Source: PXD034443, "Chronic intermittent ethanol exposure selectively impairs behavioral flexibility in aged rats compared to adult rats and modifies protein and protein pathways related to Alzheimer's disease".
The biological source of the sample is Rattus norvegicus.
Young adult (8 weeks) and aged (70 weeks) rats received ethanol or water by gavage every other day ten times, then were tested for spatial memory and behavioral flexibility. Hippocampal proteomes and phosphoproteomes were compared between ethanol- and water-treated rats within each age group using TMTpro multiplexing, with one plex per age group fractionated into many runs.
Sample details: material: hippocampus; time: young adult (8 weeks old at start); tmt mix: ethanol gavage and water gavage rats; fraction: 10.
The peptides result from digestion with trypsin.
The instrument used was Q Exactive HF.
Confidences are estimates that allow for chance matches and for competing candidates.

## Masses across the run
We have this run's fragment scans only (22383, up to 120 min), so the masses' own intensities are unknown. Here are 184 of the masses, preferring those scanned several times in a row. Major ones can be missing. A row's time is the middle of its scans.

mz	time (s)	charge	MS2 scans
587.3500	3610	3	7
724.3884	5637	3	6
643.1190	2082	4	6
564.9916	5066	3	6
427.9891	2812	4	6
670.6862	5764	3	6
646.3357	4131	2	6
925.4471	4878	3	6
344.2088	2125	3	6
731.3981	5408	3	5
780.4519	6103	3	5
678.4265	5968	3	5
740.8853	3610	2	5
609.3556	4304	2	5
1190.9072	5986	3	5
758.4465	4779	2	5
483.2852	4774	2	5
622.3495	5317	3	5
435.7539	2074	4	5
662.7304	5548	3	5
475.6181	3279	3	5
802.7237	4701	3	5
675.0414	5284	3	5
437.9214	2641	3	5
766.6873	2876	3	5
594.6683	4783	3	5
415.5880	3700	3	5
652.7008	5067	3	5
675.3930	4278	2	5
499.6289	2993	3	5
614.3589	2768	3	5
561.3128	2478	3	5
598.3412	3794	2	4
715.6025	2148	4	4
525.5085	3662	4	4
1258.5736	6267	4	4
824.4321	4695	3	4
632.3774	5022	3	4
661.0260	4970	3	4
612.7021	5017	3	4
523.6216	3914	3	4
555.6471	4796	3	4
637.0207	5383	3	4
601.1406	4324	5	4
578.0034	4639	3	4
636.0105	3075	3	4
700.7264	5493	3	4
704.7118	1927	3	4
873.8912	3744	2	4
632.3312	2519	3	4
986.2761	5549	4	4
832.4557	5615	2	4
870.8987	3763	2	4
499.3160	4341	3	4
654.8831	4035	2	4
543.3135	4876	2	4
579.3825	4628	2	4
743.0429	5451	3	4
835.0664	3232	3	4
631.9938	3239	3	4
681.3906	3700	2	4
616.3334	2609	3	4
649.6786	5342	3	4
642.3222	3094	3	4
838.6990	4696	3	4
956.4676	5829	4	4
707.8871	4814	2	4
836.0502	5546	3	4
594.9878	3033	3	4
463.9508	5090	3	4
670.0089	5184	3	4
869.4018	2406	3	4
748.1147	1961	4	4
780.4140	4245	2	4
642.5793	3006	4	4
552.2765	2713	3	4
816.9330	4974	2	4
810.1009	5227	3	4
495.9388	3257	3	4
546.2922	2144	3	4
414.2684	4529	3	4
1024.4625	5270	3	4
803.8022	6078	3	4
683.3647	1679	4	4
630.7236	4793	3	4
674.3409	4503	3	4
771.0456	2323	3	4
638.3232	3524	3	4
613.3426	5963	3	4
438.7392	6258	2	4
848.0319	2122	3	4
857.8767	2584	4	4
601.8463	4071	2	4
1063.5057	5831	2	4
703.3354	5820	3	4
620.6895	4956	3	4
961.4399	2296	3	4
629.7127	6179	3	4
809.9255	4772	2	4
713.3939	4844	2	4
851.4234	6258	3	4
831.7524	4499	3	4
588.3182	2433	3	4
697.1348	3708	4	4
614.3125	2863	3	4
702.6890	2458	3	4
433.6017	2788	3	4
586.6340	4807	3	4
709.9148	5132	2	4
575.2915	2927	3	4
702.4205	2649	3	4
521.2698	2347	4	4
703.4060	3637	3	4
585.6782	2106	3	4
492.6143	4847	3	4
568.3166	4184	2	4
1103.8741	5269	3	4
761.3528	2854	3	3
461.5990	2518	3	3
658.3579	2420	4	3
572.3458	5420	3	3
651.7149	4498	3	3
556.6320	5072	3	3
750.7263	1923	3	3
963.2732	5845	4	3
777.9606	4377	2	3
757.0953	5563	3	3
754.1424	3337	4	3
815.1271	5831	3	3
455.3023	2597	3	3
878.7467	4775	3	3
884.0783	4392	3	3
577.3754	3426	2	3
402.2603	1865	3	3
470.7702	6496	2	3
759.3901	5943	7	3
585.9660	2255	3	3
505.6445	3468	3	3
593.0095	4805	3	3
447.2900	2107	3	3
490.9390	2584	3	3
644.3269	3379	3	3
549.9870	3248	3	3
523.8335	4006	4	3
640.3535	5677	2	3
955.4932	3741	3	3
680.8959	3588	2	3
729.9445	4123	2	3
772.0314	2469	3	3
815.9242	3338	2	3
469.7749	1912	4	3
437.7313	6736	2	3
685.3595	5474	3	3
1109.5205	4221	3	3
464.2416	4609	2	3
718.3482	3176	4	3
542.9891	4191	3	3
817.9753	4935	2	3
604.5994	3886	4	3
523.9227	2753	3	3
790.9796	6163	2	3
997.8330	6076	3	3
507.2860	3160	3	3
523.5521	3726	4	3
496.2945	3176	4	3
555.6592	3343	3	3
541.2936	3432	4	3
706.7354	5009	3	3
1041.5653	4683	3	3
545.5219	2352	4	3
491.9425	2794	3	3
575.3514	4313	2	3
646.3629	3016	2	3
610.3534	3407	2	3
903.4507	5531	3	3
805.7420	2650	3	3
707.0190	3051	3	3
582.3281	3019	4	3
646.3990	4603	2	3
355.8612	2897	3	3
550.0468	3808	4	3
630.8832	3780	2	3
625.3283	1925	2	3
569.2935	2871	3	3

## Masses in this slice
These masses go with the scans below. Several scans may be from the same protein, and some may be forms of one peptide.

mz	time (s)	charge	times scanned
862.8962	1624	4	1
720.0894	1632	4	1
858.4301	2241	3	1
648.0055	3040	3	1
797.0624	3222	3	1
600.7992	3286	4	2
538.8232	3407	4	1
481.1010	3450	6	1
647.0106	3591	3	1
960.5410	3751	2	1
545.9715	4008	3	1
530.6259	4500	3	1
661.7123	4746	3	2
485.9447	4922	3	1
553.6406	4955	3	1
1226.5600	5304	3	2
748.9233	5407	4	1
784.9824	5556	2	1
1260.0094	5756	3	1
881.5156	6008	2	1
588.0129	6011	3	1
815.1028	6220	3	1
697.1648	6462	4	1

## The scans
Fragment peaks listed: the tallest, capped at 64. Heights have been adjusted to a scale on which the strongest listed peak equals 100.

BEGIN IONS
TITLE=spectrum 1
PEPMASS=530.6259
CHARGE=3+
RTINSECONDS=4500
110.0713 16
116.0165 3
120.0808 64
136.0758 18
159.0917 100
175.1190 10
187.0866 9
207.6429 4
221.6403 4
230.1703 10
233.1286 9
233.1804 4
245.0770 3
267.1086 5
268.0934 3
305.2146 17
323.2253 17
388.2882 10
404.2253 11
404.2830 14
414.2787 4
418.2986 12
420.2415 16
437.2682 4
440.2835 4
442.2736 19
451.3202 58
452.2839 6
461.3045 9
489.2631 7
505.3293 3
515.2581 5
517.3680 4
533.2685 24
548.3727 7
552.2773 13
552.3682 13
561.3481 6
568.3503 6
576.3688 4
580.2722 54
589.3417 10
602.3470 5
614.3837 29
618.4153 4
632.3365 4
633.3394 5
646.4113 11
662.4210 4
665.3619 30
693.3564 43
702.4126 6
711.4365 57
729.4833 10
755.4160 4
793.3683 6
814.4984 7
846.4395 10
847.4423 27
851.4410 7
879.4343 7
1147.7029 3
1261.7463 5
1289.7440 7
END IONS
Shortlist: {"[+304.2071]-DC[+57.0215]LWPYK[+304.2071]": 0.98}
From: Deoxynucleoside triphosphate triphosphohydrolase SAMHD1 (Samhd1, D3Z898)
Matched peaks: 159.0917 immonium W | 451.3202 y1 | 711.4365 y3 | 580.2722 b2 | 693.3564 b3 | 665.3619 a3 | 614.3837 y2 | 136.0758 immonium Y | 305.2146 intact tag | 420.2415 b1 | 552.2773 a2 | 851.4410 a4 | 879.4343 b4

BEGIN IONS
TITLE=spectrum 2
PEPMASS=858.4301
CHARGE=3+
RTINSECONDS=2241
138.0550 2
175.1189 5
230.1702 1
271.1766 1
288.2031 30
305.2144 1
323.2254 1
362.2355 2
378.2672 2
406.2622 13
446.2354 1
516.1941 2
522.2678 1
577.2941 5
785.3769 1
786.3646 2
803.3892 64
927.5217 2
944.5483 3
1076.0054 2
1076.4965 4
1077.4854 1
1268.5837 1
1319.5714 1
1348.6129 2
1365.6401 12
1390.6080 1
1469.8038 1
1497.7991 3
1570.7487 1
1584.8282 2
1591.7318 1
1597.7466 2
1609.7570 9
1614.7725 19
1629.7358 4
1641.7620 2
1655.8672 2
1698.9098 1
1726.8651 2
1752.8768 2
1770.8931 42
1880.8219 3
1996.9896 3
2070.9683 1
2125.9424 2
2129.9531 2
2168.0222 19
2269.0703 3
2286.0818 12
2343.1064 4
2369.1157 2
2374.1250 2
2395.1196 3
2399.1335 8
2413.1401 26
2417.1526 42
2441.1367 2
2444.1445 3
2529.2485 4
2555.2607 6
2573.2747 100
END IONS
Shortlist: {"[+304.2071]-TPPSTRPAAANESADPESSDLR": 0.99}
From: Deoxynucleoside triphosphate triphosphohydrolase SAMHD1 (Samhd1, D3Z898)
Matched peaks: 2573.2747 parent | 803.3892 y7 | 1770.8931 b15 | 288.2031 y2 | 2168.0222 y21 | 406.2622 b1 | 2286.0818 b20 | 175.1189 y1 | 577.2941 y5 | 1629.7358 y16 | 1497.7991 b12 | 944.5483 b6 | 1996.9896 b17 | 2269.0703 b20-NH3 | 1752.8768 b15-H2O | 1076.0054 y21-NH3²⁺ | 378.2672 a1 | 927.5217 b6-NH3 | 786.3646 y7-NH3 | 1655.8672 b14 | 1584.8282 b13 | 516.1941 internal PESSD | 305.2144 intact tag | 2070.9683 y20 | 271.1766 y2-NH3 | 785.3769 y7-H2O | 1319.5714 y12 | 1469.8038 a12 | 1390.6080 y13

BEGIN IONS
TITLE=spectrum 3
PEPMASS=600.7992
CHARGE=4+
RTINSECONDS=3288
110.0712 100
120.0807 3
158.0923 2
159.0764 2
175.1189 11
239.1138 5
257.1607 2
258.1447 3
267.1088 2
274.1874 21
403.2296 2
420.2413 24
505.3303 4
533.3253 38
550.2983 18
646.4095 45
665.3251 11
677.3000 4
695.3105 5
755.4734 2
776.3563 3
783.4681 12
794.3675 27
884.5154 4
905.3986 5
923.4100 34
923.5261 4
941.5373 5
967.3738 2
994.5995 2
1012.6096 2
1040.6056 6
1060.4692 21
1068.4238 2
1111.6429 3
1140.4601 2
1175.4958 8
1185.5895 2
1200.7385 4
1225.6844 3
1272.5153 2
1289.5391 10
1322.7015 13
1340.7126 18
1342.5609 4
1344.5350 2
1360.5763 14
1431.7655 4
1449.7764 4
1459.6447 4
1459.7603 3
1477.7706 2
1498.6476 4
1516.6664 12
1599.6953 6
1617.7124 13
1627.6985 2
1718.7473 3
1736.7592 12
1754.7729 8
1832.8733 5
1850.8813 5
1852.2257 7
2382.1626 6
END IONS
Shortlist: {"[+304.2071]-DLIHTGVANDHEEDFEVR": 0.99}
From: Transportin 3 (Tnpo3, D4AAM0)
Matched peaks: 110.0712 immonium H | 646.4095 b3 | 533.3253 b2 | 923.4100 y7 | 794.3675 y6 | 420.2413 b1 | 1060.4692 y8 | 274.1874 y2 | 550.2983 y4 | 1340.7126 b10 | 1360.5763 y11 | 1322.7015 b10-H2O | 1617.7124 y14 | 1516.6664 y13 | 783.4681 b4 | 1736.7592 y15-H2O | 665.3251 y5 | 175.1189 y1 | 1289.5391 y10 | 1175.4958 y9 | 1754.7729 y15 | 1040.6056 b7 | 1599.6953 y14-H2O | 905.3986 y7-H2O | 239.1138 internal HT | 941.5373 b6 | 1850.8813 b14 | 1832.8733 b14-H2O | 923.5261 b6-H2O | 505.3303 a2 | 884.5154 b5 | 1498.6476 y13-H2O | 1449.7764 a11 | 1342.5609 y11-H2O | 1459.6447 y12 | 1111.6429 b8 | 776.3563 y6-H2O | 1459.7603 b11-H2O | 1225.6844 b9 | 120.0807 immonium F | 258.1447 internal TGV | 1012.6096 a7 | 158.0923 y1-NH3 | 1272.5153 y10-NH3 | 257.1607 y2-NH3 | 1477.7706 b11 | 403.2296 y3 | 755.4734 a4 | 267.1088 internal HE | 159.0764 internal TG

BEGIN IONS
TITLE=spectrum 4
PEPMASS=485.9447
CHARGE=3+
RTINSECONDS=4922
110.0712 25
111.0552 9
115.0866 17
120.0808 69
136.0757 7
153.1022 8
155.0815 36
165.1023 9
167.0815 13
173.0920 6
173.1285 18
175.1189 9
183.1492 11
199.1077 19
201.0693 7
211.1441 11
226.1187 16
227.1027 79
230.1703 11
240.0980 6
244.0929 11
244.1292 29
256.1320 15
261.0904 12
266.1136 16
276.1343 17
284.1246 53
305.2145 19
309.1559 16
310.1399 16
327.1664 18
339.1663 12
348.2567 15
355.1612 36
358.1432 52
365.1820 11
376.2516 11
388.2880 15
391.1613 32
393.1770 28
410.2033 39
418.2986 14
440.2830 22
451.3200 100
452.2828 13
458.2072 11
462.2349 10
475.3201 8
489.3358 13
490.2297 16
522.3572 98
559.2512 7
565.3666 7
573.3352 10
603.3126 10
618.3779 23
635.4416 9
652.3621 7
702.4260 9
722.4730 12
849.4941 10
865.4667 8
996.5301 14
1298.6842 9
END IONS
Shortlist: {"FQDVLMSLAK[+304.2071]": 0.99}
From: Talin 2 (Tln2, D3ZA84)
Matched peaks: 451.3200 y1 | 522.3572 y2 | 120.0808 immonium F | 391.1613 b3 | 305.2145 intact tag | 276.1343 b2 | 490.2297 b4 | 722.4730 y4 | 603.3126 b5 | 462.2349 a4 | 635.4416 y3

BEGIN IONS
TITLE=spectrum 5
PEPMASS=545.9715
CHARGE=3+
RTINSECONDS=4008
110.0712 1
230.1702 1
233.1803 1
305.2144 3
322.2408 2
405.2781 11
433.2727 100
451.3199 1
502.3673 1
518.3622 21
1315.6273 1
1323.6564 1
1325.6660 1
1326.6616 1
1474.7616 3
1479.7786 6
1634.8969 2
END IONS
Shortlist: {"[+304.2071]-NIMALSDGGK[+304.2071] and a sodium ion in place of a proton (+21.982 Da), position not fixed by the fragments": 0.40}
From: Calbindin (Calb1, P07171), if the peptide is right
Matched peaks: 305.2144 intact tag | 451.3199 y1

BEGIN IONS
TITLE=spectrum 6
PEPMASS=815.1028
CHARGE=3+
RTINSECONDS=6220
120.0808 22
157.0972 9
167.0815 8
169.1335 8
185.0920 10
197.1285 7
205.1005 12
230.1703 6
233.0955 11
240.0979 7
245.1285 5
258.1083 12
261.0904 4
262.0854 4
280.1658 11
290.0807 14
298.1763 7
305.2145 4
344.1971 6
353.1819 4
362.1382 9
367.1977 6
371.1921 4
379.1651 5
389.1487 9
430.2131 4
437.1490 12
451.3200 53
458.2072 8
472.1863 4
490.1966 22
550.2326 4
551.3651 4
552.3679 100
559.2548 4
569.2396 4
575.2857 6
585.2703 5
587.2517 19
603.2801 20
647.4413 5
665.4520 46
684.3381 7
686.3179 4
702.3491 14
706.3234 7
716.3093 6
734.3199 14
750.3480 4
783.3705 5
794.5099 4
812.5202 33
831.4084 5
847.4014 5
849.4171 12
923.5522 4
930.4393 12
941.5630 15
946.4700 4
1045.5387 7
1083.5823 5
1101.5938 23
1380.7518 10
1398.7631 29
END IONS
Shortlist: {"TMEQIVFPVPSIC[+57.0215]EFLTK[+304.2071]": 0.99}
From: Inositol 1,4,5-trisphosphate-gated calcium channel ITPR1 (Itpr1, P29994)
Matched peaks: 552.3679 y2 | 451.3200 y1 | 665.4520 y3 | 812.5202 y4 | 1398.7631 y9 | 1101.5938 y6 | 120.0808 immonium F | 490.1966 b4 | 603.2801 b5 | 587.2517 internal PSIC[+57.0215]E | 941.5630 y5 | 702.3491 b6 | 290.0807 internal C[+57.0215]E | 734.3199 internal PSIC[+57.0215]EF | 205.1005 a2 | 437.1490 internal C[+57.0215]EF | 258.1083 internal EQ | 849.4171 b7 | 233.0955 b2 | 280.1658 internal PSI-H2O | 1380.7518 y9-H2O | 185.0920 internal PS | 362.1382 b3 | 389.1487 internal MEQ | 157.0972 internal PS-CO | 458.2072 internal PSIC[+57.0215] | 169.1335 internal PV-CO | 167.0815 internal PS-H2O | 1045.5387 b9 | 684.3381 b6-H2O | 298.1763 internal PSI | 197.1285 internal PV | 240.0979 internal EQ-H2O | 575.2857 a5 | 344.1971 internal VFP | 245.1285 internal FP | 585.2703 b5-H2O | 1083.5823 y6-H2O | 647.4413 y3-H2O | 831.4084 b7-H2O | 946.4700 b8 | 371.1921 internal EQI | 472.1863 b4-H2O | 305.2145 intact tag | 923.5522 y5-H2O | 550.2326 internal IC[+57.0215]EF | 262.0854 internal C[+57.0215]E-CO | 353.1819 internal EQI-H2O | 261.0904 internal ME | 794.5099 y4-H2O

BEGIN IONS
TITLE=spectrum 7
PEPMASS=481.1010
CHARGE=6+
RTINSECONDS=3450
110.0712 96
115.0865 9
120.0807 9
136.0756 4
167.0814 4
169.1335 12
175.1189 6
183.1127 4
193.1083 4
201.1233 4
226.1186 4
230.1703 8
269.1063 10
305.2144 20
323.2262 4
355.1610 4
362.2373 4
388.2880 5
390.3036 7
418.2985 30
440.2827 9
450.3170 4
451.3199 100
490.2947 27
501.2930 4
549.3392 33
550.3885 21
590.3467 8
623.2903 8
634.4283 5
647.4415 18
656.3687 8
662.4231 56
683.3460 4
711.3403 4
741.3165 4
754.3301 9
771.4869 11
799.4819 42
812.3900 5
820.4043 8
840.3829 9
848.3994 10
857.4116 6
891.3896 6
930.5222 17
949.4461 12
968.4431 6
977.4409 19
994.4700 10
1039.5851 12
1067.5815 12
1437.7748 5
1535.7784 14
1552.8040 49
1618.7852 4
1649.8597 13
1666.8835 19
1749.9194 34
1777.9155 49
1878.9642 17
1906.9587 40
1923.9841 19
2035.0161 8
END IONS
Shortlist: {"[+304.2071]-LMLHMHVDRDPQEQVTPVK[+304.2071]": 0.99}
From: Inositol 1,4,5-trisphosphate-gated calcium channel ITPR1 (Itpr1, P29994)
Matched peaks: 451.3199 y1 | 110.0712 immonium H | 662.4231 b3 | 1552.8040 b10 | 1777.9155 b12 | 799.4819 b4 | 1906.9587 b13 | 1749.9194 a12 | 549.3392 b2 | 418.2985 b1 | 550.3885 y2 | 305.2144 intact tag | 647.4415 y3 | 1878.9642 a13 | 930.5222 b5 | 1535.7784 b10-NH3 | 1649.8597 b11 | 1039.5851 a6 | 1067.5815 b6 | 771.4869 a4 | 269.1063 internal HM | 2035.0161 b14 | 390.3036 a1 | 634.4283 a3 | 1437.7748 b9 | 201.1233 internal VT | 355.1610 internal PQE | 183.1127 internal VT-H2O | 226.1186 internal PQ

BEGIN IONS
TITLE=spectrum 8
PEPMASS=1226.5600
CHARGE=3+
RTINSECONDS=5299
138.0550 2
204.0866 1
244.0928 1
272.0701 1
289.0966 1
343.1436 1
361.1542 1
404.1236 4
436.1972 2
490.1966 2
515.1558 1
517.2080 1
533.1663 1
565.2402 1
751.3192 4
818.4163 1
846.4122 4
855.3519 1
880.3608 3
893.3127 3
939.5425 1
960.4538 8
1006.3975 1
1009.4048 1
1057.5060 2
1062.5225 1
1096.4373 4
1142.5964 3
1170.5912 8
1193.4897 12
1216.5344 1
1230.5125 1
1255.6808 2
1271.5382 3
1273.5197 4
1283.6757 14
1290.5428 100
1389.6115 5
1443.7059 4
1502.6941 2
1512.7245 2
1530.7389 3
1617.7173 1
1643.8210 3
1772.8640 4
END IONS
Shortlist: {"TQDGPHPINPLIC[+57.0215]SLEC[+57.0215]QDLVPPSEEWETC[+57.0215]R": 0.99}
From: Proenkephalin-B (Pdyn, P06300)
Matched peaks: 1290.5428 y10 | 1283.6757 b12 | 1193.4897 y9 | 960.4538 b9 | 1170.5912 b11 | 1389.6115 y11 | 1096.4373 y8 | 404.1236 internal C[+57.0215]QD | 1273.5197 y10-NH3 | 1772.8640 b16 | 751.3192 y5 | 846.4122 b8 | 1443.7059 b13 | 1142.5964 a11 | 880.3608 y6 | 1643.8210 b15 | 1530.7389 b14 | 436.1972 y3 | 490.1966 internal C[+57.0215]SLE | 1502.6941 y12 | 1255.6808 a12 | 1512.7245 b14-H2O | 1057.5060 b10 | 289.0966 internal C[+57.0215]Q | 1617.7173 y13 | 1009.4048 y7 | 343.1436 internal IC[+57.0215]S-H2O | 533.1663 internal EC[+57.0215]QD | 565.2402 y4 | 244.0928 internal QD | 361.1542 internal IC[+57.0215]S | 818.4163 a8 | 517.2080 internal C[+57.0215]QDL

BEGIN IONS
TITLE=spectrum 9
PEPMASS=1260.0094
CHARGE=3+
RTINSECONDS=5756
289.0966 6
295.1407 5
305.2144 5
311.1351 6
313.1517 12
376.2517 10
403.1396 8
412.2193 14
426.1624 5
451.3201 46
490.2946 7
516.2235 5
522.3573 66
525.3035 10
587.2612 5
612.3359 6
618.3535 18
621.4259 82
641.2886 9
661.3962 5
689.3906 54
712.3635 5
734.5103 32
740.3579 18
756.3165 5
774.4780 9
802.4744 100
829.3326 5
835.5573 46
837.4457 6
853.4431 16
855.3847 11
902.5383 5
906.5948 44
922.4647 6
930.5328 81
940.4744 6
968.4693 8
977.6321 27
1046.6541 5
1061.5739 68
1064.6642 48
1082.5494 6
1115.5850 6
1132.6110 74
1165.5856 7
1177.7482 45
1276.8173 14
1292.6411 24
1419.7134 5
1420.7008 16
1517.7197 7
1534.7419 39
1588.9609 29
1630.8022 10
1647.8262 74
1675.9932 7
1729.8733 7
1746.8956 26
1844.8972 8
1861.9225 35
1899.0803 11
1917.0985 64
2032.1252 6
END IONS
Shortlist: {"[+304.2071]-ANQAIQMAC[+57.0215]QNLVDPGSSPSQVLSAATIVAK[+304.2071]": 0.99}
From: Talin 2 (Tln2, D3ZA84)
Matched peaks: 802.4744 b5 | 621.4259 y3 | 930.5328 b6 | 1132.6110 b8 | 1647.8262 b12 | 1061.5739 b7 | 522.3573 y2 | 1917.0985 y17 | 689.3906 b4 | 1064.6642 y8 | 451.3201 y1 | 835.5573 y5 | 1177.7482 y9 | 906.5948 y6 | 1534.7419 b11 | 1861.9225 b14 | 734.5103 y4 | 1588.9609 y13 | 977.6321 y7 | 1746.8956 b13 | 1292.6411 b9 | 618.3535 b3 | 1420.7008 b10 | 1276.8173 y10 | 412.2193 internal PSQV | 313.1517 internal PSQ | 1899.0803 y17-H2O | 525.3035 internal PSQVL | 1630.8022 b12-NH3 | 376.2517 b1 | 774.4780 a5 | 403.1396 internal C[+57.0215]QN | 1844.8972 b14-NH3 | 1517.7197 b11-NH3 | 1675.9932 y14 | 1729.8733 b13-NH3 | 490.2946 b2 | 289.0966 internal C[+57.0215]Q | 2032.1252 y18 | 612.3359 internal PSQVLS | 1115.5850 b8-NH3 | 516.2235 internal C[+57.0215]QNL | 661.3962 a4 | 902.5383 a6 | 305.2144 intact tag | 295.1407 internal PSQ-H2O | 1046.6541 y8-H2O

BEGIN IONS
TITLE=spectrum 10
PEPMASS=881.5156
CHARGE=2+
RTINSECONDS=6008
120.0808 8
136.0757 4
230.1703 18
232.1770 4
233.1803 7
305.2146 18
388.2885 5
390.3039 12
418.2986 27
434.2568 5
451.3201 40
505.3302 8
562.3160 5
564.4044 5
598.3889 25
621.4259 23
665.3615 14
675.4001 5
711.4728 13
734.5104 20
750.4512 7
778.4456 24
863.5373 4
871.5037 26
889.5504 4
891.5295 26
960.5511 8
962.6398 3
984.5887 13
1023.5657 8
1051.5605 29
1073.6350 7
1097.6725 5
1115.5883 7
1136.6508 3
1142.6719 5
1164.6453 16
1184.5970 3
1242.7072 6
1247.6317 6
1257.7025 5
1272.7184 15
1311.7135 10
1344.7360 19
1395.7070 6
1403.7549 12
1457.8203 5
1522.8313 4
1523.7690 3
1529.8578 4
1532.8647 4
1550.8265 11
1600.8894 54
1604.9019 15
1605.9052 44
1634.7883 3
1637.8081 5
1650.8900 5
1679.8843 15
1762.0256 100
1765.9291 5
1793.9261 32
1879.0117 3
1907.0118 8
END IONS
Shortlist: {"[+304.2071]-ISC[+57.0215]LLC[+57.0215]IFK[+304.2071]": 0.99}
From: Inositol 1,4,5-trisphosphate-gated calcium channel ITPR1 (Itpr1, P29994)
Matched peaks: 1762.0256 parent | 451.3201 y1 | 1051.5605 b6 | 418.2986 b1 | 871.5037 y4 | 891.5295 b5 | 598.3889 y2 | 778.4456 b4 | 1344.7360 y8 | 305.2146 intact tag | 1164.6453 b7 | 665.3615 b3 | 711.4728 y3 | 984.5887 y5 | 390.3039 a1 | 1311.7135 b8 | 1023.5657 a6 | 120.0808 immonium F | 505.3302 b2 | 750.4512 a4 | 1097.6725 y6 | 1257.7025 y7 | 863.5373 a5 | 1136.6508 a7

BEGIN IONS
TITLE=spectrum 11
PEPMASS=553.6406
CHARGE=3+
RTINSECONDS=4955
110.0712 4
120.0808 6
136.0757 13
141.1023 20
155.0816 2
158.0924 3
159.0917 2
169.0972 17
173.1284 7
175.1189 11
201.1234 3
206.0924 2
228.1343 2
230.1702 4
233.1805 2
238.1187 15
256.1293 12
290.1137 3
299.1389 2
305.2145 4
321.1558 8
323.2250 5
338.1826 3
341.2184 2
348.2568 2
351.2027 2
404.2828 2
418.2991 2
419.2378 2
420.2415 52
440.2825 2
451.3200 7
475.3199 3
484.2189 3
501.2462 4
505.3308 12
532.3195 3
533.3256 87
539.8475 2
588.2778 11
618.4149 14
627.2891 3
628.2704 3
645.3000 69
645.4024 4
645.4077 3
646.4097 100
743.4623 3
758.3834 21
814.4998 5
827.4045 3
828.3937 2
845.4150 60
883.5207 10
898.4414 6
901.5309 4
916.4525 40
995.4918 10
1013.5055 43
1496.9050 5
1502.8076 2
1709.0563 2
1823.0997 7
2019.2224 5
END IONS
Shortlist: {"[+304.2071]-DLLPASLGSYYR": 0.99}
From: Receptor-type tyrosine-protein phosphatase gamma (Ptprg, F1LP13)
Matched peaks: 646.4097 b3 | 533.3256 b2 | 645.3000 y5 | 845.4150 y7 | 420.2415 b1 | 1013.5055 y9 | 916.4525 y8 | 758.3834 y6 | 141.1023 internal PA-CO | 169.0972 internal PA | 238.1187 internal PAS-H2O | 618.4149 a3 | 136.0757 immonium Y | 256.1293 internal PAS | 505.3308 a2 | 175.1189 y1 | 588.2778 y4 | 995.4918 y9-H2O | 883.5207 b6-H2O | 321.1558 y2-NH3 | 173.1284 internal SL-CO | 898.4414 y8-H2O | 814.4998 b5 | 501.2462 y3 | 901.5309 b6 | 305.2145 intact tag | 827.4045 y7-H2O | 743.4623 b4 | 338.1826 y2 | 158.0924 y1-NH3 | 627.2891 y5-H2O | 484.2189 y3-NH3 | 628.2704 y5-NH3 | 201.1234 internal SL | 828.3937 y7-NH3

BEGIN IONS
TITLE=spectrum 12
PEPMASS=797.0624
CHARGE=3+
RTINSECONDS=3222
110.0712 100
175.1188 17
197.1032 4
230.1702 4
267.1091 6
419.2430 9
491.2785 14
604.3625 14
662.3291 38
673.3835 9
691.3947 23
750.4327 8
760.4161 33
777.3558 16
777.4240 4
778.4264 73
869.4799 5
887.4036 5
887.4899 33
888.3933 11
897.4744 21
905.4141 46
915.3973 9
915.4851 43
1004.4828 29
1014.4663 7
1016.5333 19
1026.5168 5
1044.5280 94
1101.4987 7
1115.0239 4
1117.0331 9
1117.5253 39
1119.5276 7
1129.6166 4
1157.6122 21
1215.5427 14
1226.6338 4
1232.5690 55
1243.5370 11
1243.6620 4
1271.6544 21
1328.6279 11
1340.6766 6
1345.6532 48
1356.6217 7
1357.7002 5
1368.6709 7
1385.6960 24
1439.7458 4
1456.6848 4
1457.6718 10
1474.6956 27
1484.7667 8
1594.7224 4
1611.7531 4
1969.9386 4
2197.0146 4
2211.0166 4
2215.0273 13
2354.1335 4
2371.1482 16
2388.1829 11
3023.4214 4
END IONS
Shortlist: {"[+304.2071]-GEISSHELNNVQDNEMLR": 0.99}
From: Sodium/hydrogen exchanger 6 (Slc9a6, D3ZJ86)
Matched peaks: 110.0712 immonium H | 1044.5280 b7 | 778.4264 b5 | 1232.5690 y10 | 1345.6532 y11 | 905.4141 y7 | 915.4851 b6 | 662.3291 y5 | 760.4161 b5-H2O | 887.4899 a6 | 1004.4828 y8 | 1474.6956 y12 | 1385.6960 b10 | 691.3947 b4 | 1271.6544 b9 | 897.4744 b6-H2O | 1157.6122 b8 | 1016.5333 a7 | 175.1188 y1 | 777.3558 y6 | 491.2785 b2 | 604.3625 b3 | 1215.5427 y10-NH3 | 888.3933 y7-NH3 | 1328.6279 y11-NH3 | 1457.6718 y12-NH3 | 673.3835 b4-H2O | 419.2430 y3 | 750.4327 a5 | 1484.7667 b11 | 1368.6709 b10-NH3 | 1101.4987 y9-NH3 | 267.1091 internal HE | 1357.7002 a10 | 1026.5168 b7-H2O | 887.4036 y7-H2O | 1611.7531 y13 | 1129.6166 a8 | 1594.7224 y13-NH3 | 1456.6848 y12-H2O | 1243.6620 a9

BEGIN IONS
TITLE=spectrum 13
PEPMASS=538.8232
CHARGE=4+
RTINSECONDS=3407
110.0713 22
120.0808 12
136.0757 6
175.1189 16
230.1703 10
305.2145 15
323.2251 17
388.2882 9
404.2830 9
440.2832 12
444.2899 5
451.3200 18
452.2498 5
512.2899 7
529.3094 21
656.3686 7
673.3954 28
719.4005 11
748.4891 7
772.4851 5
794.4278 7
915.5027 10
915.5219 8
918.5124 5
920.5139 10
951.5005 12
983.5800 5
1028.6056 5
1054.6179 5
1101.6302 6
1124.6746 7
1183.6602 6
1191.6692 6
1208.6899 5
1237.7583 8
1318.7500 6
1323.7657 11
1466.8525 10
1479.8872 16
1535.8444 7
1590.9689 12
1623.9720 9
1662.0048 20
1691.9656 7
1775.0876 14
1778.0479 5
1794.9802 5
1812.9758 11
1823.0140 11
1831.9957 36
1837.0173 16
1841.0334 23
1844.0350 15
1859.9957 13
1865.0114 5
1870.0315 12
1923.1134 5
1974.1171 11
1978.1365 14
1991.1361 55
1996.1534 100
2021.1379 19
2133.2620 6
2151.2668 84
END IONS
Shortlist: {"[+304.2071]-RPDLEIYK[+304.2071]PGLSR": 0.99}
From: Telomerase-binding protein EST1A (Smg6, A6HGP2)
Matched peaks: 673.3954 b3 | 529.3094 y5 | 1479.8872 y10 | 175.1189 y1 | 305.2145 intact tag | 1623.9720 b8 | 1237.7583 y8 | 915.5219 b5 | 656.3686 b3-NH3 | 1691.9656 y12 | 1124.6746 y7 | 1191.6692 b7 | 136.0757 immonium Y | 1778.0479 b10 | 1028.6056 b6

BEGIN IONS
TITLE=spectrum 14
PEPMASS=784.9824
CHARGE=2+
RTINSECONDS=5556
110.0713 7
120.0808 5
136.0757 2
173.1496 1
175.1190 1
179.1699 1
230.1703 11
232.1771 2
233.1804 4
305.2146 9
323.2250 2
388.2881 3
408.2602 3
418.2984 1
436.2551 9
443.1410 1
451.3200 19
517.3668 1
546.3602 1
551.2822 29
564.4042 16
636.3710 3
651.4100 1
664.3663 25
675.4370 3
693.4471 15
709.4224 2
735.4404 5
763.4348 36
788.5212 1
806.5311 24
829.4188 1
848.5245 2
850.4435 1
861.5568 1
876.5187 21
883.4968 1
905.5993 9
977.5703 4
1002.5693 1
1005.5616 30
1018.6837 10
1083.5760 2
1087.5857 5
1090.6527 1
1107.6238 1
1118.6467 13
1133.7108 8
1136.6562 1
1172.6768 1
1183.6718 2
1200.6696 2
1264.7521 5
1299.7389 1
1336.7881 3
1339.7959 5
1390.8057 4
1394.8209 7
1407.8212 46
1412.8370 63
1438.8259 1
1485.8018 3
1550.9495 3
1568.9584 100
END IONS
Shortlist: {"[+304.2071]-MDLVLELK[+304.2071]": 0.99}
From: Inositol 1,4,5-trisphosphate-gated calcium channel ITPR1 (Itpr1, P29994)
Matched peaks: 1568.9584 parent | 763.4348 b4 | 1005.5616 b6 | 551.2822 b2 | 664.3663 b3 | 806.5311 y4 | 876.5187 b5 | 451.3200 y1 | 564.4042 y2 | 693.4471 y3 | 1118.6467 b7 | 1018.6837 y6 | 436.2551 b1 | 905.5993 y5 | 305.2146 intact tag | 1133.7108 y7 | 735.4404 a4 | 977.5703 a6 | 408.2602 a1 | 636.3710 a3 | 675.4370 y3-H2O | 848.5245 a5 | 788.5212 y4-H2O | 1090.6527 a7

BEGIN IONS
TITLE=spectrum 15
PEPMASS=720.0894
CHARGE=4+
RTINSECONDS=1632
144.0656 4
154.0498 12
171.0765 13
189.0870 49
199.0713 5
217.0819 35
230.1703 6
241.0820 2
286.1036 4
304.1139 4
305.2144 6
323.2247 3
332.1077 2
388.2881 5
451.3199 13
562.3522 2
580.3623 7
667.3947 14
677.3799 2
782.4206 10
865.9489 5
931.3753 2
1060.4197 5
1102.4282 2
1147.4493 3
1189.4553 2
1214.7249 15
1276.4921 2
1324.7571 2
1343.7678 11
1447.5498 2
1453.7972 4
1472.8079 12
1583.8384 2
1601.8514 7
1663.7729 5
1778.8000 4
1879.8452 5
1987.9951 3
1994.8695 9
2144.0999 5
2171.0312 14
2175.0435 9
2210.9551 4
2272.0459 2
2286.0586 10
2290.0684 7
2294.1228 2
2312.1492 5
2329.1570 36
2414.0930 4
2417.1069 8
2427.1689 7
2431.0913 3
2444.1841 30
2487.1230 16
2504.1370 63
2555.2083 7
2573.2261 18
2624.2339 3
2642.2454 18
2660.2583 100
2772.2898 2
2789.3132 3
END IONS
Shortlist: {"SESEDGEREQEEEEK[+304.2071]DSEK[+304.2071]": 0.99}
From: Receptor-type tyrosine-protein phosphatase gamma (Ptprg, F1LP13)
Matched peaks: 189.0870 a2 | 217.0819 b2 | 1214.7249 y5 | 667.3947 y3 | 451.3199 y1 | 1472.8079 y7 | 1343.7678 y6 | 782.4206 y4 | 2427.1689 y15-H2O | 580.3623 y2 | 1601.8514 y8 | 305.2144 intact tag | 2144.0999 y12 | 865.9489 y9²⁺ | 2312.1492 y14-H2O | 199.0713 b2-H2O | 286.1036 b3-H2O | 2210.9551 b16 | 304.1139 b3 | 1987.9951 y11 | 1147.4493 b10 | 1583.8384 y8-H2O | 562.3522 y2-H2O | 2772.2898 y18-H2O | 332.1077 internal SED | 1276.4921 b11 | 677.3799 internal EK[+304.2071]D

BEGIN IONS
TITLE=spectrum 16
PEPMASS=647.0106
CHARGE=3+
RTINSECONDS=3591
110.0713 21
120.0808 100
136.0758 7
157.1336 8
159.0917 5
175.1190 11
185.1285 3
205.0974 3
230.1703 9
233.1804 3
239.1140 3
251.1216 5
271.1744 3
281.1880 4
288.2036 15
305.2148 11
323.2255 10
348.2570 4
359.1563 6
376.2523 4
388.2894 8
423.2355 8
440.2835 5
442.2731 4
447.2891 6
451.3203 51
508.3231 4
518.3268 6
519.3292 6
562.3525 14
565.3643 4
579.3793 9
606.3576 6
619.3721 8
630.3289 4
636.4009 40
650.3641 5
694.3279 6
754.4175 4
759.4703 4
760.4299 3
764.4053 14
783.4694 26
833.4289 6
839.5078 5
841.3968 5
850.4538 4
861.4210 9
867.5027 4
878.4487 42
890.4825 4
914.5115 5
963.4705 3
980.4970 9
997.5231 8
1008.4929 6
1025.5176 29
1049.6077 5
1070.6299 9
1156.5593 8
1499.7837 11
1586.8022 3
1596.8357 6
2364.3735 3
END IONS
Shortlist: {"AITHLNNNFMFGQK[+304.2071]": 0.99}
From: Heterogeneous nuclear ribonucleoprotein L (Hnrnpl, F1LQ48)
Matched peaks: 120.0808 immonium F | 451.3203 y1 | 878.4487 b8 | 636.4009 y3 | 1025.5176 b9 | 783.4694 y4 | 110.0713 immonium H | 764.4053 b7 | 562.3525 y2-NH3 | 305.2148 intact tag | 579.3793 y2 | 861.4210 b8-NH3 | 997.5231 a9 | 619.3721 y3-NH3 | 423.2355 b4 | 157.1336 a2 | 1156.5593 b10 | 1008.4929 b9-NH3 | 650.3641 b6 | 914.5115 y5 | 850.4538 a8 | 239.1140 internal TH | 205.0974 internal FG | 185.1285 b2

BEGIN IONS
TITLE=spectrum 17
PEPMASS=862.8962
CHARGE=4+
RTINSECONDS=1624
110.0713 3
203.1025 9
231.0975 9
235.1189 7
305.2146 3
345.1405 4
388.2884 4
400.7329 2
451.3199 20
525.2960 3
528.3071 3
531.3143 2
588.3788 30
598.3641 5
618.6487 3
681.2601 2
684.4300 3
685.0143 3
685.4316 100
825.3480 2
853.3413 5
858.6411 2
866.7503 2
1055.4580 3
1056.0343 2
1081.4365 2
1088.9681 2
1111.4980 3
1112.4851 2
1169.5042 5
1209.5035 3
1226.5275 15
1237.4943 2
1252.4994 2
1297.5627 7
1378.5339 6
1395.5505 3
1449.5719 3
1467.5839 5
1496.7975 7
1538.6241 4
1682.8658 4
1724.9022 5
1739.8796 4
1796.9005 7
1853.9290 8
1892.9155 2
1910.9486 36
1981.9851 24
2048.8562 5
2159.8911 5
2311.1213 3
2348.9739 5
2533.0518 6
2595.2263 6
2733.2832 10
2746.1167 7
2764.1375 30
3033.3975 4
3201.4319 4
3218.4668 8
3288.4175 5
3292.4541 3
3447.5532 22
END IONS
Shortlist: {"[+304.2071]-TENAGDQHGGGGGGGSGAAGGGGGENYDDPHK[+304.2071]": 0.60}
From: Heterogeneous nuclear ribonucleoprotein L (Hnrnpl, F1LQ48), if the peptide is right
Matched peaks: 685.4316 y3 | 588.3788 y2 | 2764.1375 b29 | 451.3199 y1 | 2746.1167 b29-H2O | 1055.4580 b24-H2O²⁺ | 305.2146 intact tag | 110.0713 immonium H | 858.6411 parent-NH3⁴⁺ | 400.7329 y4²⁺

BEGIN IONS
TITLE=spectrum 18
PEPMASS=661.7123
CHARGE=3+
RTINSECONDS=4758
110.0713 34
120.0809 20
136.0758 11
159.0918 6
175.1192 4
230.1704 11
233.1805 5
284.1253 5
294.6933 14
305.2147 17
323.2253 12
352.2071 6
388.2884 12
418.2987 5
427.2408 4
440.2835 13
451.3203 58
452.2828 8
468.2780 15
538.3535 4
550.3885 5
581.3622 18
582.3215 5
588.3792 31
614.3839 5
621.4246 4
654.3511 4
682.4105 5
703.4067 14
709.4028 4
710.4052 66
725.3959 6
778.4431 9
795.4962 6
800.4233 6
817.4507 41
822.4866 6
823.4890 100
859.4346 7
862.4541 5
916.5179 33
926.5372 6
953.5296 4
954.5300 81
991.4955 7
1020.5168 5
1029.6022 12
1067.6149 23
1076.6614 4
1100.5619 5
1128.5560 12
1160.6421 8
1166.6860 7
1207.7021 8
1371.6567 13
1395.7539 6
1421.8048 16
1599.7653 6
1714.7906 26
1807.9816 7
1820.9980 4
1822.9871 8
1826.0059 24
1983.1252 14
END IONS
Shortlist: {"[+304.2071]-YLELMIVNDHK[+304.2071]": 0.99}
From: ADAM metallopeptidase domain 23 (Adam23, A0A8I6AMQ9)
Matched peaks: 823.4890 b4 | 954.5300 b5 | 710.4052 b3 | 451.3203 y1 | 817.4507 y4 | 110.0713 immonium H | 916.5179 y5 | 588.3792 y2 | 1067.6149 b6 | 581.3622 b2 | 305.2147 intact tag | 468.2780 b1 | 294.6933 y2²⁺ | 1983.1252 parent | 703.4067 y3 | 440.2835 a1 | 1029.6022 y6 | 136.0758 immonium Y | 1160.6421 y7 | 1166.6860 b7 | 795.4962 a4 | 800.4233 y4-NH3 | 1395.7539 b9 | 926.5372 a5 | 352.2071 y3²⁺ | 682.4105 a3

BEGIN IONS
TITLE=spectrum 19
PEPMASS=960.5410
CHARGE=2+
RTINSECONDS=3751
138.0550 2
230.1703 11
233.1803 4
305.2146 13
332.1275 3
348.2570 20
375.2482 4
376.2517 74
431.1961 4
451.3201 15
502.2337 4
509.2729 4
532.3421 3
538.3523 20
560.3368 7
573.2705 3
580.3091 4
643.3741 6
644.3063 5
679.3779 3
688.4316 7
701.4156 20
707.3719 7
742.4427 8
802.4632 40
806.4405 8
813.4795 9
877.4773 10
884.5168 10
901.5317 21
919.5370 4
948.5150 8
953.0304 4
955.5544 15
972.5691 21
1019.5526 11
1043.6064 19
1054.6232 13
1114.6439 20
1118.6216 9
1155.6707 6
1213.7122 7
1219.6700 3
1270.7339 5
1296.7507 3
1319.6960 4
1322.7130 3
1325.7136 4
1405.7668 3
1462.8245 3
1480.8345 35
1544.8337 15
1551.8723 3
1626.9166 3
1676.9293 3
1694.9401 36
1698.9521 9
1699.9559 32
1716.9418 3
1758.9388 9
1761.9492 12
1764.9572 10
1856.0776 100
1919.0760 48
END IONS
Shortlist: {"[+304.2071]-APSM[+15.9949]VAAAVTYSK[+304.2071]": 0.99}
From: ATP synthase F(0) complex subunit g, mitochondrial (Atp5mg, Q6PDU7)
Matched peaks: 376.2517 b1 | 802.4632 y4 | 1480.8345 y12-CH4SO | 901.5317 y5 | 972.5691 y6 | 348.2570 a1 | 701.4156 y3 | 538.3523 y2 | 1114.6439 y8 | 1043.6064 y7 | 1544.8337 y12 | 451.3201 y1 | 955.5544 b8-CH4SO | 305.2146 intact tag | 1054.6232 b9-CH4SO | 1019.5526 b8 | 884.5168 b7-CH4SO | 877.4773 b6 | 1118.6216 b9 | 813.4795 b6-CH4SO | 806.4405 b5 | 948.5150 b7 | 742.4427 b5-CH4SO | 707.3719 b4 | 1213.7122 y9 | 560.3368 b3 | 643.3741 b4-CH4SO | 1155.6707 b10-CH4SO | 431.1961 internal PSM[+15.9949]V | 502.2337 internal PSM[+15.9949]VA | 1296.7507 y10-CH4SO | 332.1275 internal PSM[+15.9949] | 1219.6700 b10 | 573.2705 internal PSM[+15.9949]VAA | 679.3779 a4 | 1405.7668 b12-CH4SO | 532.3421 a3

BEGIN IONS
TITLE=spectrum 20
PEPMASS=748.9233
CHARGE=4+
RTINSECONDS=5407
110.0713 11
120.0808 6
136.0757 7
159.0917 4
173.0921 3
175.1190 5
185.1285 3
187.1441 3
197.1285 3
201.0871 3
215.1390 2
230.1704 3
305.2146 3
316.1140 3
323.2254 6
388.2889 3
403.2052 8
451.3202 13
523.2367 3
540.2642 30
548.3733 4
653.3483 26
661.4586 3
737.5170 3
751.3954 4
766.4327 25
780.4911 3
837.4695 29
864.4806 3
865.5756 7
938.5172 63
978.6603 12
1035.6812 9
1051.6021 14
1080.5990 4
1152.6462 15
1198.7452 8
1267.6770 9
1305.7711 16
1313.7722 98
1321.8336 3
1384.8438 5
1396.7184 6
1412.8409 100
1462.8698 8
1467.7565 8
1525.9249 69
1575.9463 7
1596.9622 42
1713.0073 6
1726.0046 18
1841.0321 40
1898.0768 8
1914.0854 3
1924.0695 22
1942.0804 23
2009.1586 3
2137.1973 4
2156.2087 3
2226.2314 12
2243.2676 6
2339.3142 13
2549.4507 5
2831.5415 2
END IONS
Shortlist: {"[+304.2071]-K[+304.2071]QIGYDVLAEDTITALLHNNR": 0.99}
From: Inositol 1,4,5-trisphosphate-gated calcium channel ITPR1 (Itpr1, P29994)
Matched peaks: 1412.8409 b7 | 1313.7722 b6 | 1525.9249 b8 | 938.5172 y8 | 1596.9622 b9 | 1841.0321 b11 | 540.2642 y4 | 837.4695 y7 | 653.3483 y5 | 766.4327 y6 | 1942.0804 b12 | 1924.0695 b12-H2O | 1726.0046 b10 | 1152.6462 y10 | 1051.6021 y9 | 978.6603 b3 | 110.0713 immonium H | 1035.6812 b4 | 1267.6770 y11 | 403.2052 y3 | 1467.7565 y13 | 1198.7452 b5 | 865.5756 b2 | 136.0757 immonium Y | 1396.7184 y12 | 175.1190 y1 | 1384.8438 a7 | 1914.0854 a12 | 523.2367 y4-NH3 | 187.1441 internal TI-CO | 305.2146 intact tag | 201.0871 internal AE | 2156.2087 b14 | 737.5170 b1 | 316.1140 internal AED | 173.0921 internal TA | 185.1285 internal LA | 197.1285 internal TI-H2O | 215.1390 internal TI

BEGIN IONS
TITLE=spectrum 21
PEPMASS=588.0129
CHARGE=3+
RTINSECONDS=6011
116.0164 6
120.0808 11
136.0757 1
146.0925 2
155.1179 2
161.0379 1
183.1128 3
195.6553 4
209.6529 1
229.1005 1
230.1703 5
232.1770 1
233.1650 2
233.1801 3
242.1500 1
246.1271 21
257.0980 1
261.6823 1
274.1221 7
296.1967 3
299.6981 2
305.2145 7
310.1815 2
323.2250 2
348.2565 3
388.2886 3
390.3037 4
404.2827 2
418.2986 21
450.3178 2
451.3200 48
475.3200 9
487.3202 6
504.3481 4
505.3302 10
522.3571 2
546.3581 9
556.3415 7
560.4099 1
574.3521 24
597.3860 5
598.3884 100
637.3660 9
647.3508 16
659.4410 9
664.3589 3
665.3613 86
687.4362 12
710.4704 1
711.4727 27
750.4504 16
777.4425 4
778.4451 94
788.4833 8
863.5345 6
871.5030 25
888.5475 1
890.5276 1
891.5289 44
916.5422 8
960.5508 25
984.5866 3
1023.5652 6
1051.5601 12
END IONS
Same neutral mass as scan 10, in a different charge state and at about the same time. The peaks in common include scan 10's b4, b5, b6, y1, y2, y3, y4 and y5.
Shortlist: {"[+304.2071]-ISC[+57.0215]LLC[+57.0215]IFK[+304.2071]": 0.99}
From: Inositol 1,4,5-trisphosphate-gated calcium channel ITPR1 (Itpr1, P29994)
Matched peaks: 598.3884 y2 | 778.4451 b4 | 665.3613 b3 | 451.3200 y1 | 891.5289 b5 | 711.4727 y3 | 871.5030 y4 | 246.1271 internal C[+57.0215]L-CO | 418.2986 b1 | 750.4504 a4 | 647.3508 b3-H2O | 1051.5601 b6 | 120.0808 immonium F | 505.3302 b2 | 637.3660 a3 | 274.1221 internal C[+57.0215]L | 305.2145 intact tag | 487.3202 b2-H2O | 1023.5652 a6 | 863.5345 a5 | 390.3037 a1 | 664.3589 y8-NH3²⁺ | 984.5866 y5 | 299.6981 y2²⁺

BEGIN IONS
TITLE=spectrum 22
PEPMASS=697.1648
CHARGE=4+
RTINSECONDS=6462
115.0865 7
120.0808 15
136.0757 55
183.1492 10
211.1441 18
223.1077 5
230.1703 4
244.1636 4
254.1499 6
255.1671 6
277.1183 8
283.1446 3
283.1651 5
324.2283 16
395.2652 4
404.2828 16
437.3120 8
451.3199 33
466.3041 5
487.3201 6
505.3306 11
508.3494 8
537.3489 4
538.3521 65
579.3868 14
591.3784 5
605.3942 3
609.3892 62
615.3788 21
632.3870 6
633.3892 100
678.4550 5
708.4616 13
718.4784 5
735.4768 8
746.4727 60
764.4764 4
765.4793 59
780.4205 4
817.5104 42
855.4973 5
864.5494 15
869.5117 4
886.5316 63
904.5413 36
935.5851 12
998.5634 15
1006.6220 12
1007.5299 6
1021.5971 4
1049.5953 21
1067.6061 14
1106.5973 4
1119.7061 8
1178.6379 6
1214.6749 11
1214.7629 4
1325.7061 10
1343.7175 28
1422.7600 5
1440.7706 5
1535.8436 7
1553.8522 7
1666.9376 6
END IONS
Shortlist: {"[+304.2071]-VTQLASYFEPLILAAVGVASK[+304.2071]": 0.99}
From: Talin 2 (Tln2, D3ZA84)
Matched peaks: 633.3892 b3 | 538.3521 y2 | 886.5316 b6-H2O | 609.3892 y3 | 746.4727 b4 | 765.4793 y5 | 136.0757 immonium Y | 817.5104 b5 | 904.5413 b6 | 451.3199 y1 | 1343.7175 b9 | 615.3788 b3-H2O | 1049.5953 b7-H2O | 211.1441 internal PL | 324.2283 internal PLI | 404.2828 b1 | 864.5494 y6 | 120.0808 immonium F | 579.3868 internal PLILAA | 1067.6061 b7 | 708.4616 y4 | 935.5851 y7 | 1006.6220 y8 | 1214.6749 b8 | 505.3306 b2 | 183.1492 internal PL-CO | 1325.7061 b9-H2O | 437.3120 internal PLIL | 1119.7061 y9 | 508.3494 internal PLILA | 277.1183 internal FE | 1553.8522 b11 | 1535.8436 b11-H2O | 487.3201 b2-H2O | 1666.9376 b12 | 1440.7706 b10 | 718.4784 a4 | 591.3784 y3-H2O | 1422.7600 b10-H2O | 605.3942 a3

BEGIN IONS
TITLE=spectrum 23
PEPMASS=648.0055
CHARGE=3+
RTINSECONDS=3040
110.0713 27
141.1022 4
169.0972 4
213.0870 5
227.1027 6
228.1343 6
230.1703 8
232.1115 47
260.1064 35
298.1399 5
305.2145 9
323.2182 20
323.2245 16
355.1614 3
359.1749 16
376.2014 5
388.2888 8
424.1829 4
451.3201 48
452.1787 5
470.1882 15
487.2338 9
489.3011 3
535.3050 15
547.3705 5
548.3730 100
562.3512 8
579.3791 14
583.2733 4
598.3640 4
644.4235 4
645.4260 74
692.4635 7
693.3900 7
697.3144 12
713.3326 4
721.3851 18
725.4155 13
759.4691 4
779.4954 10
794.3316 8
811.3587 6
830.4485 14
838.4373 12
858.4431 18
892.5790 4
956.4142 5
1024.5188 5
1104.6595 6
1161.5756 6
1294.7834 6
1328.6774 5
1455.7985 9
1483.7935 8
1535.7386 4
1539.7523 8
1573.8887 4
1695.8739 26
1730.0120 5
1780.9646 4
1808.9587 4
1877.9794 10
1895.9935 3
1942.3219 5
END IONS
Shortlist: {"C[+57.0215]VVQPEAGDLNNPPK[+304.2071]": 0.99}
From: Inositol 1,4,5-trisphosphate-gated calcium channel ITPR1 (Itpr1, P29994)
Matched peaks: 548.3730 y2 | 645.4260 y3 | 451.3201 y1 | 232.1115 a2 | 260.1064 b2 | 323.2182 y3²⁺ | 359.1749 b3 | 470.1882 internal PEAGD | 487.2338 b4 | 305.2145 intact tag | 227.1027 internal PE | 228.1343 internal VQ | 956.4142 b9 | 298.1399 internal PEA | 583.2733 internal PEAGDL | 759.4691 y4 | 713.3326 b6 | 355.1614 internal QPE

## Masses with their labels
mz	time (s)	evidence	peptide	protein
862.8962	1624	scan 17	[+304.2071]-TENAGDQHGGGGGGGSGAAGGGGGENYDDPHK[+304.2071] (uncertain)	Hnrnpl, if the peptide is right
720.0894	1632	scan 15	SESEDGEREQEEEEK[+304.2071]DSEK[+304.2071]	Ptprg
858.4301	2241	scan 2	[+304.2071]-TPPSTRPAAANESADPESSDLR	Samhd1
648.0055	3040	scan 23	C[+57.0215]VVQPEAGDLNNPPK[+304.2071]	Itpr1
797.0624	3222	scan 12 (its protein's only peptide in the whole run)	[+304.2071]-GEISSHELNNVQDNEMLR	Slc9a6 (rests on one peptide)
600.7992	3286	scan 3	[+304.2071]-DLIHTGVANDHEEDFEVR	Tnpo3
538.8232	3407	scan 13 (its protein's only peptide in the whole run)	[+304.2071]-RPDLEIYK[+304.2071]PGLSR	Smg6 (rests on one peptide)
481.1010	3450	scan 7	[+304.2071]-LMLHMHVDRDPQEQVTPVK[+304.2071]	Itpr1
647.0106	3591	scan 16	AITHLNNNFMFGQK[+304.2071]	Hnrnpl
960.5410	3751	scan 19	[+304.2071]-APSM[+15.9949]VAAAVTYSK[+304.2071]	Atp5mg
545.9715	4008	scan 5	[+304.2071]-NIMALSDGGK[+304.2071] + a sodium ion in place of a proton (+21.982 Da) (site open) (only a guess)	Calb1, if the peptide is right
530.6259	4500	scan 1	[+304.2071]-DC[+57.0215]LWPYK[+304.2071]	Samhd1
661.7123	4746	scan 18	[+304.2071]-YLELMIVNDHK[+304.2071]	Adam23
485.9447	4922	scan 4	FQDVLMSLAK[+304.2071]	Tln2
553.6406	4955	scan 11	[+304.2071]-DLLPASLGSYYR	Ptprg
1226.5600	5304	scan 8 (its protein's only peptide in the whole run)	TQDGPHPINPLIC[+57.0215]SLEC[+57.0215]QDLVPPSEEWETC[+57.0215]R	Pdyn (rests on one peptide)
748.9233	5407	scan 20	[+304.2071]-K[+304.2071]QIGYDVLAEDTITALLHNNR	Itpr1
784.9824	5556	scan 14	[+304.2071]-MDLVLELK[+304.2071]	Itpr1
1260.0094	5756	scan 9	[+304.2071]-ANQAIQMAC[+57.0215]QNLVDPGSSPSQVLSAATIVAK[+304.2071]	Tln2
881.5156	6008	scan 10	[+304.2071]-ISC[+57.0215]LLC[+57.0215]IFK[+304.2071]	Itpr1
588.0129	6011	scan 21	[+304.2071]-ISC[+57.0215]LLC[+57.0215]IFK[+304.2071]	Itpr1
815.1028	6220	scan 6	TMEQIVFPVPSIC[+57.0215]EFLTK[+304.2071]	Itpr1
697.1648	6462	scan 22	[+304.2071]-VTQLASYFEPLILAAVGVASK[+304.2071]	Tln2

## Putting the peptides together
- Scans 1 and 2: 2 peptides of Deoxynucleoside triphosphate triphosphohydrolase SAMHD1 (Samhd1, D3Z898). These scans cover residues 21-42 and 281-287 of its 620 residues.
- Scans 4, 9 and 22: 3 peptides of Talin 2 (Tln2, D3ZA84). These scans cover residues 669-678, 1474-1504 and 1735-1755 of its 2559 residues.
- Scans 6, 7, 10, 14, 20, 21 and 23: 6 peptides of Inositol 1,4,5-trisphosphate-gated calcium channel ITPR1 (Itpr1, P29994). These scans cover residues 37-51, 583-603, 784-802, 990-998, 2082-2089 and 2204-2221 of its 2750 residues.
- Scans 11 and 15: 2 peptides of Receptor-type tyrosine-protein phosphatase gamma (Ptprg, F1LP13). These scans cover residues 240-251 and 586-604 of its 1442 residues.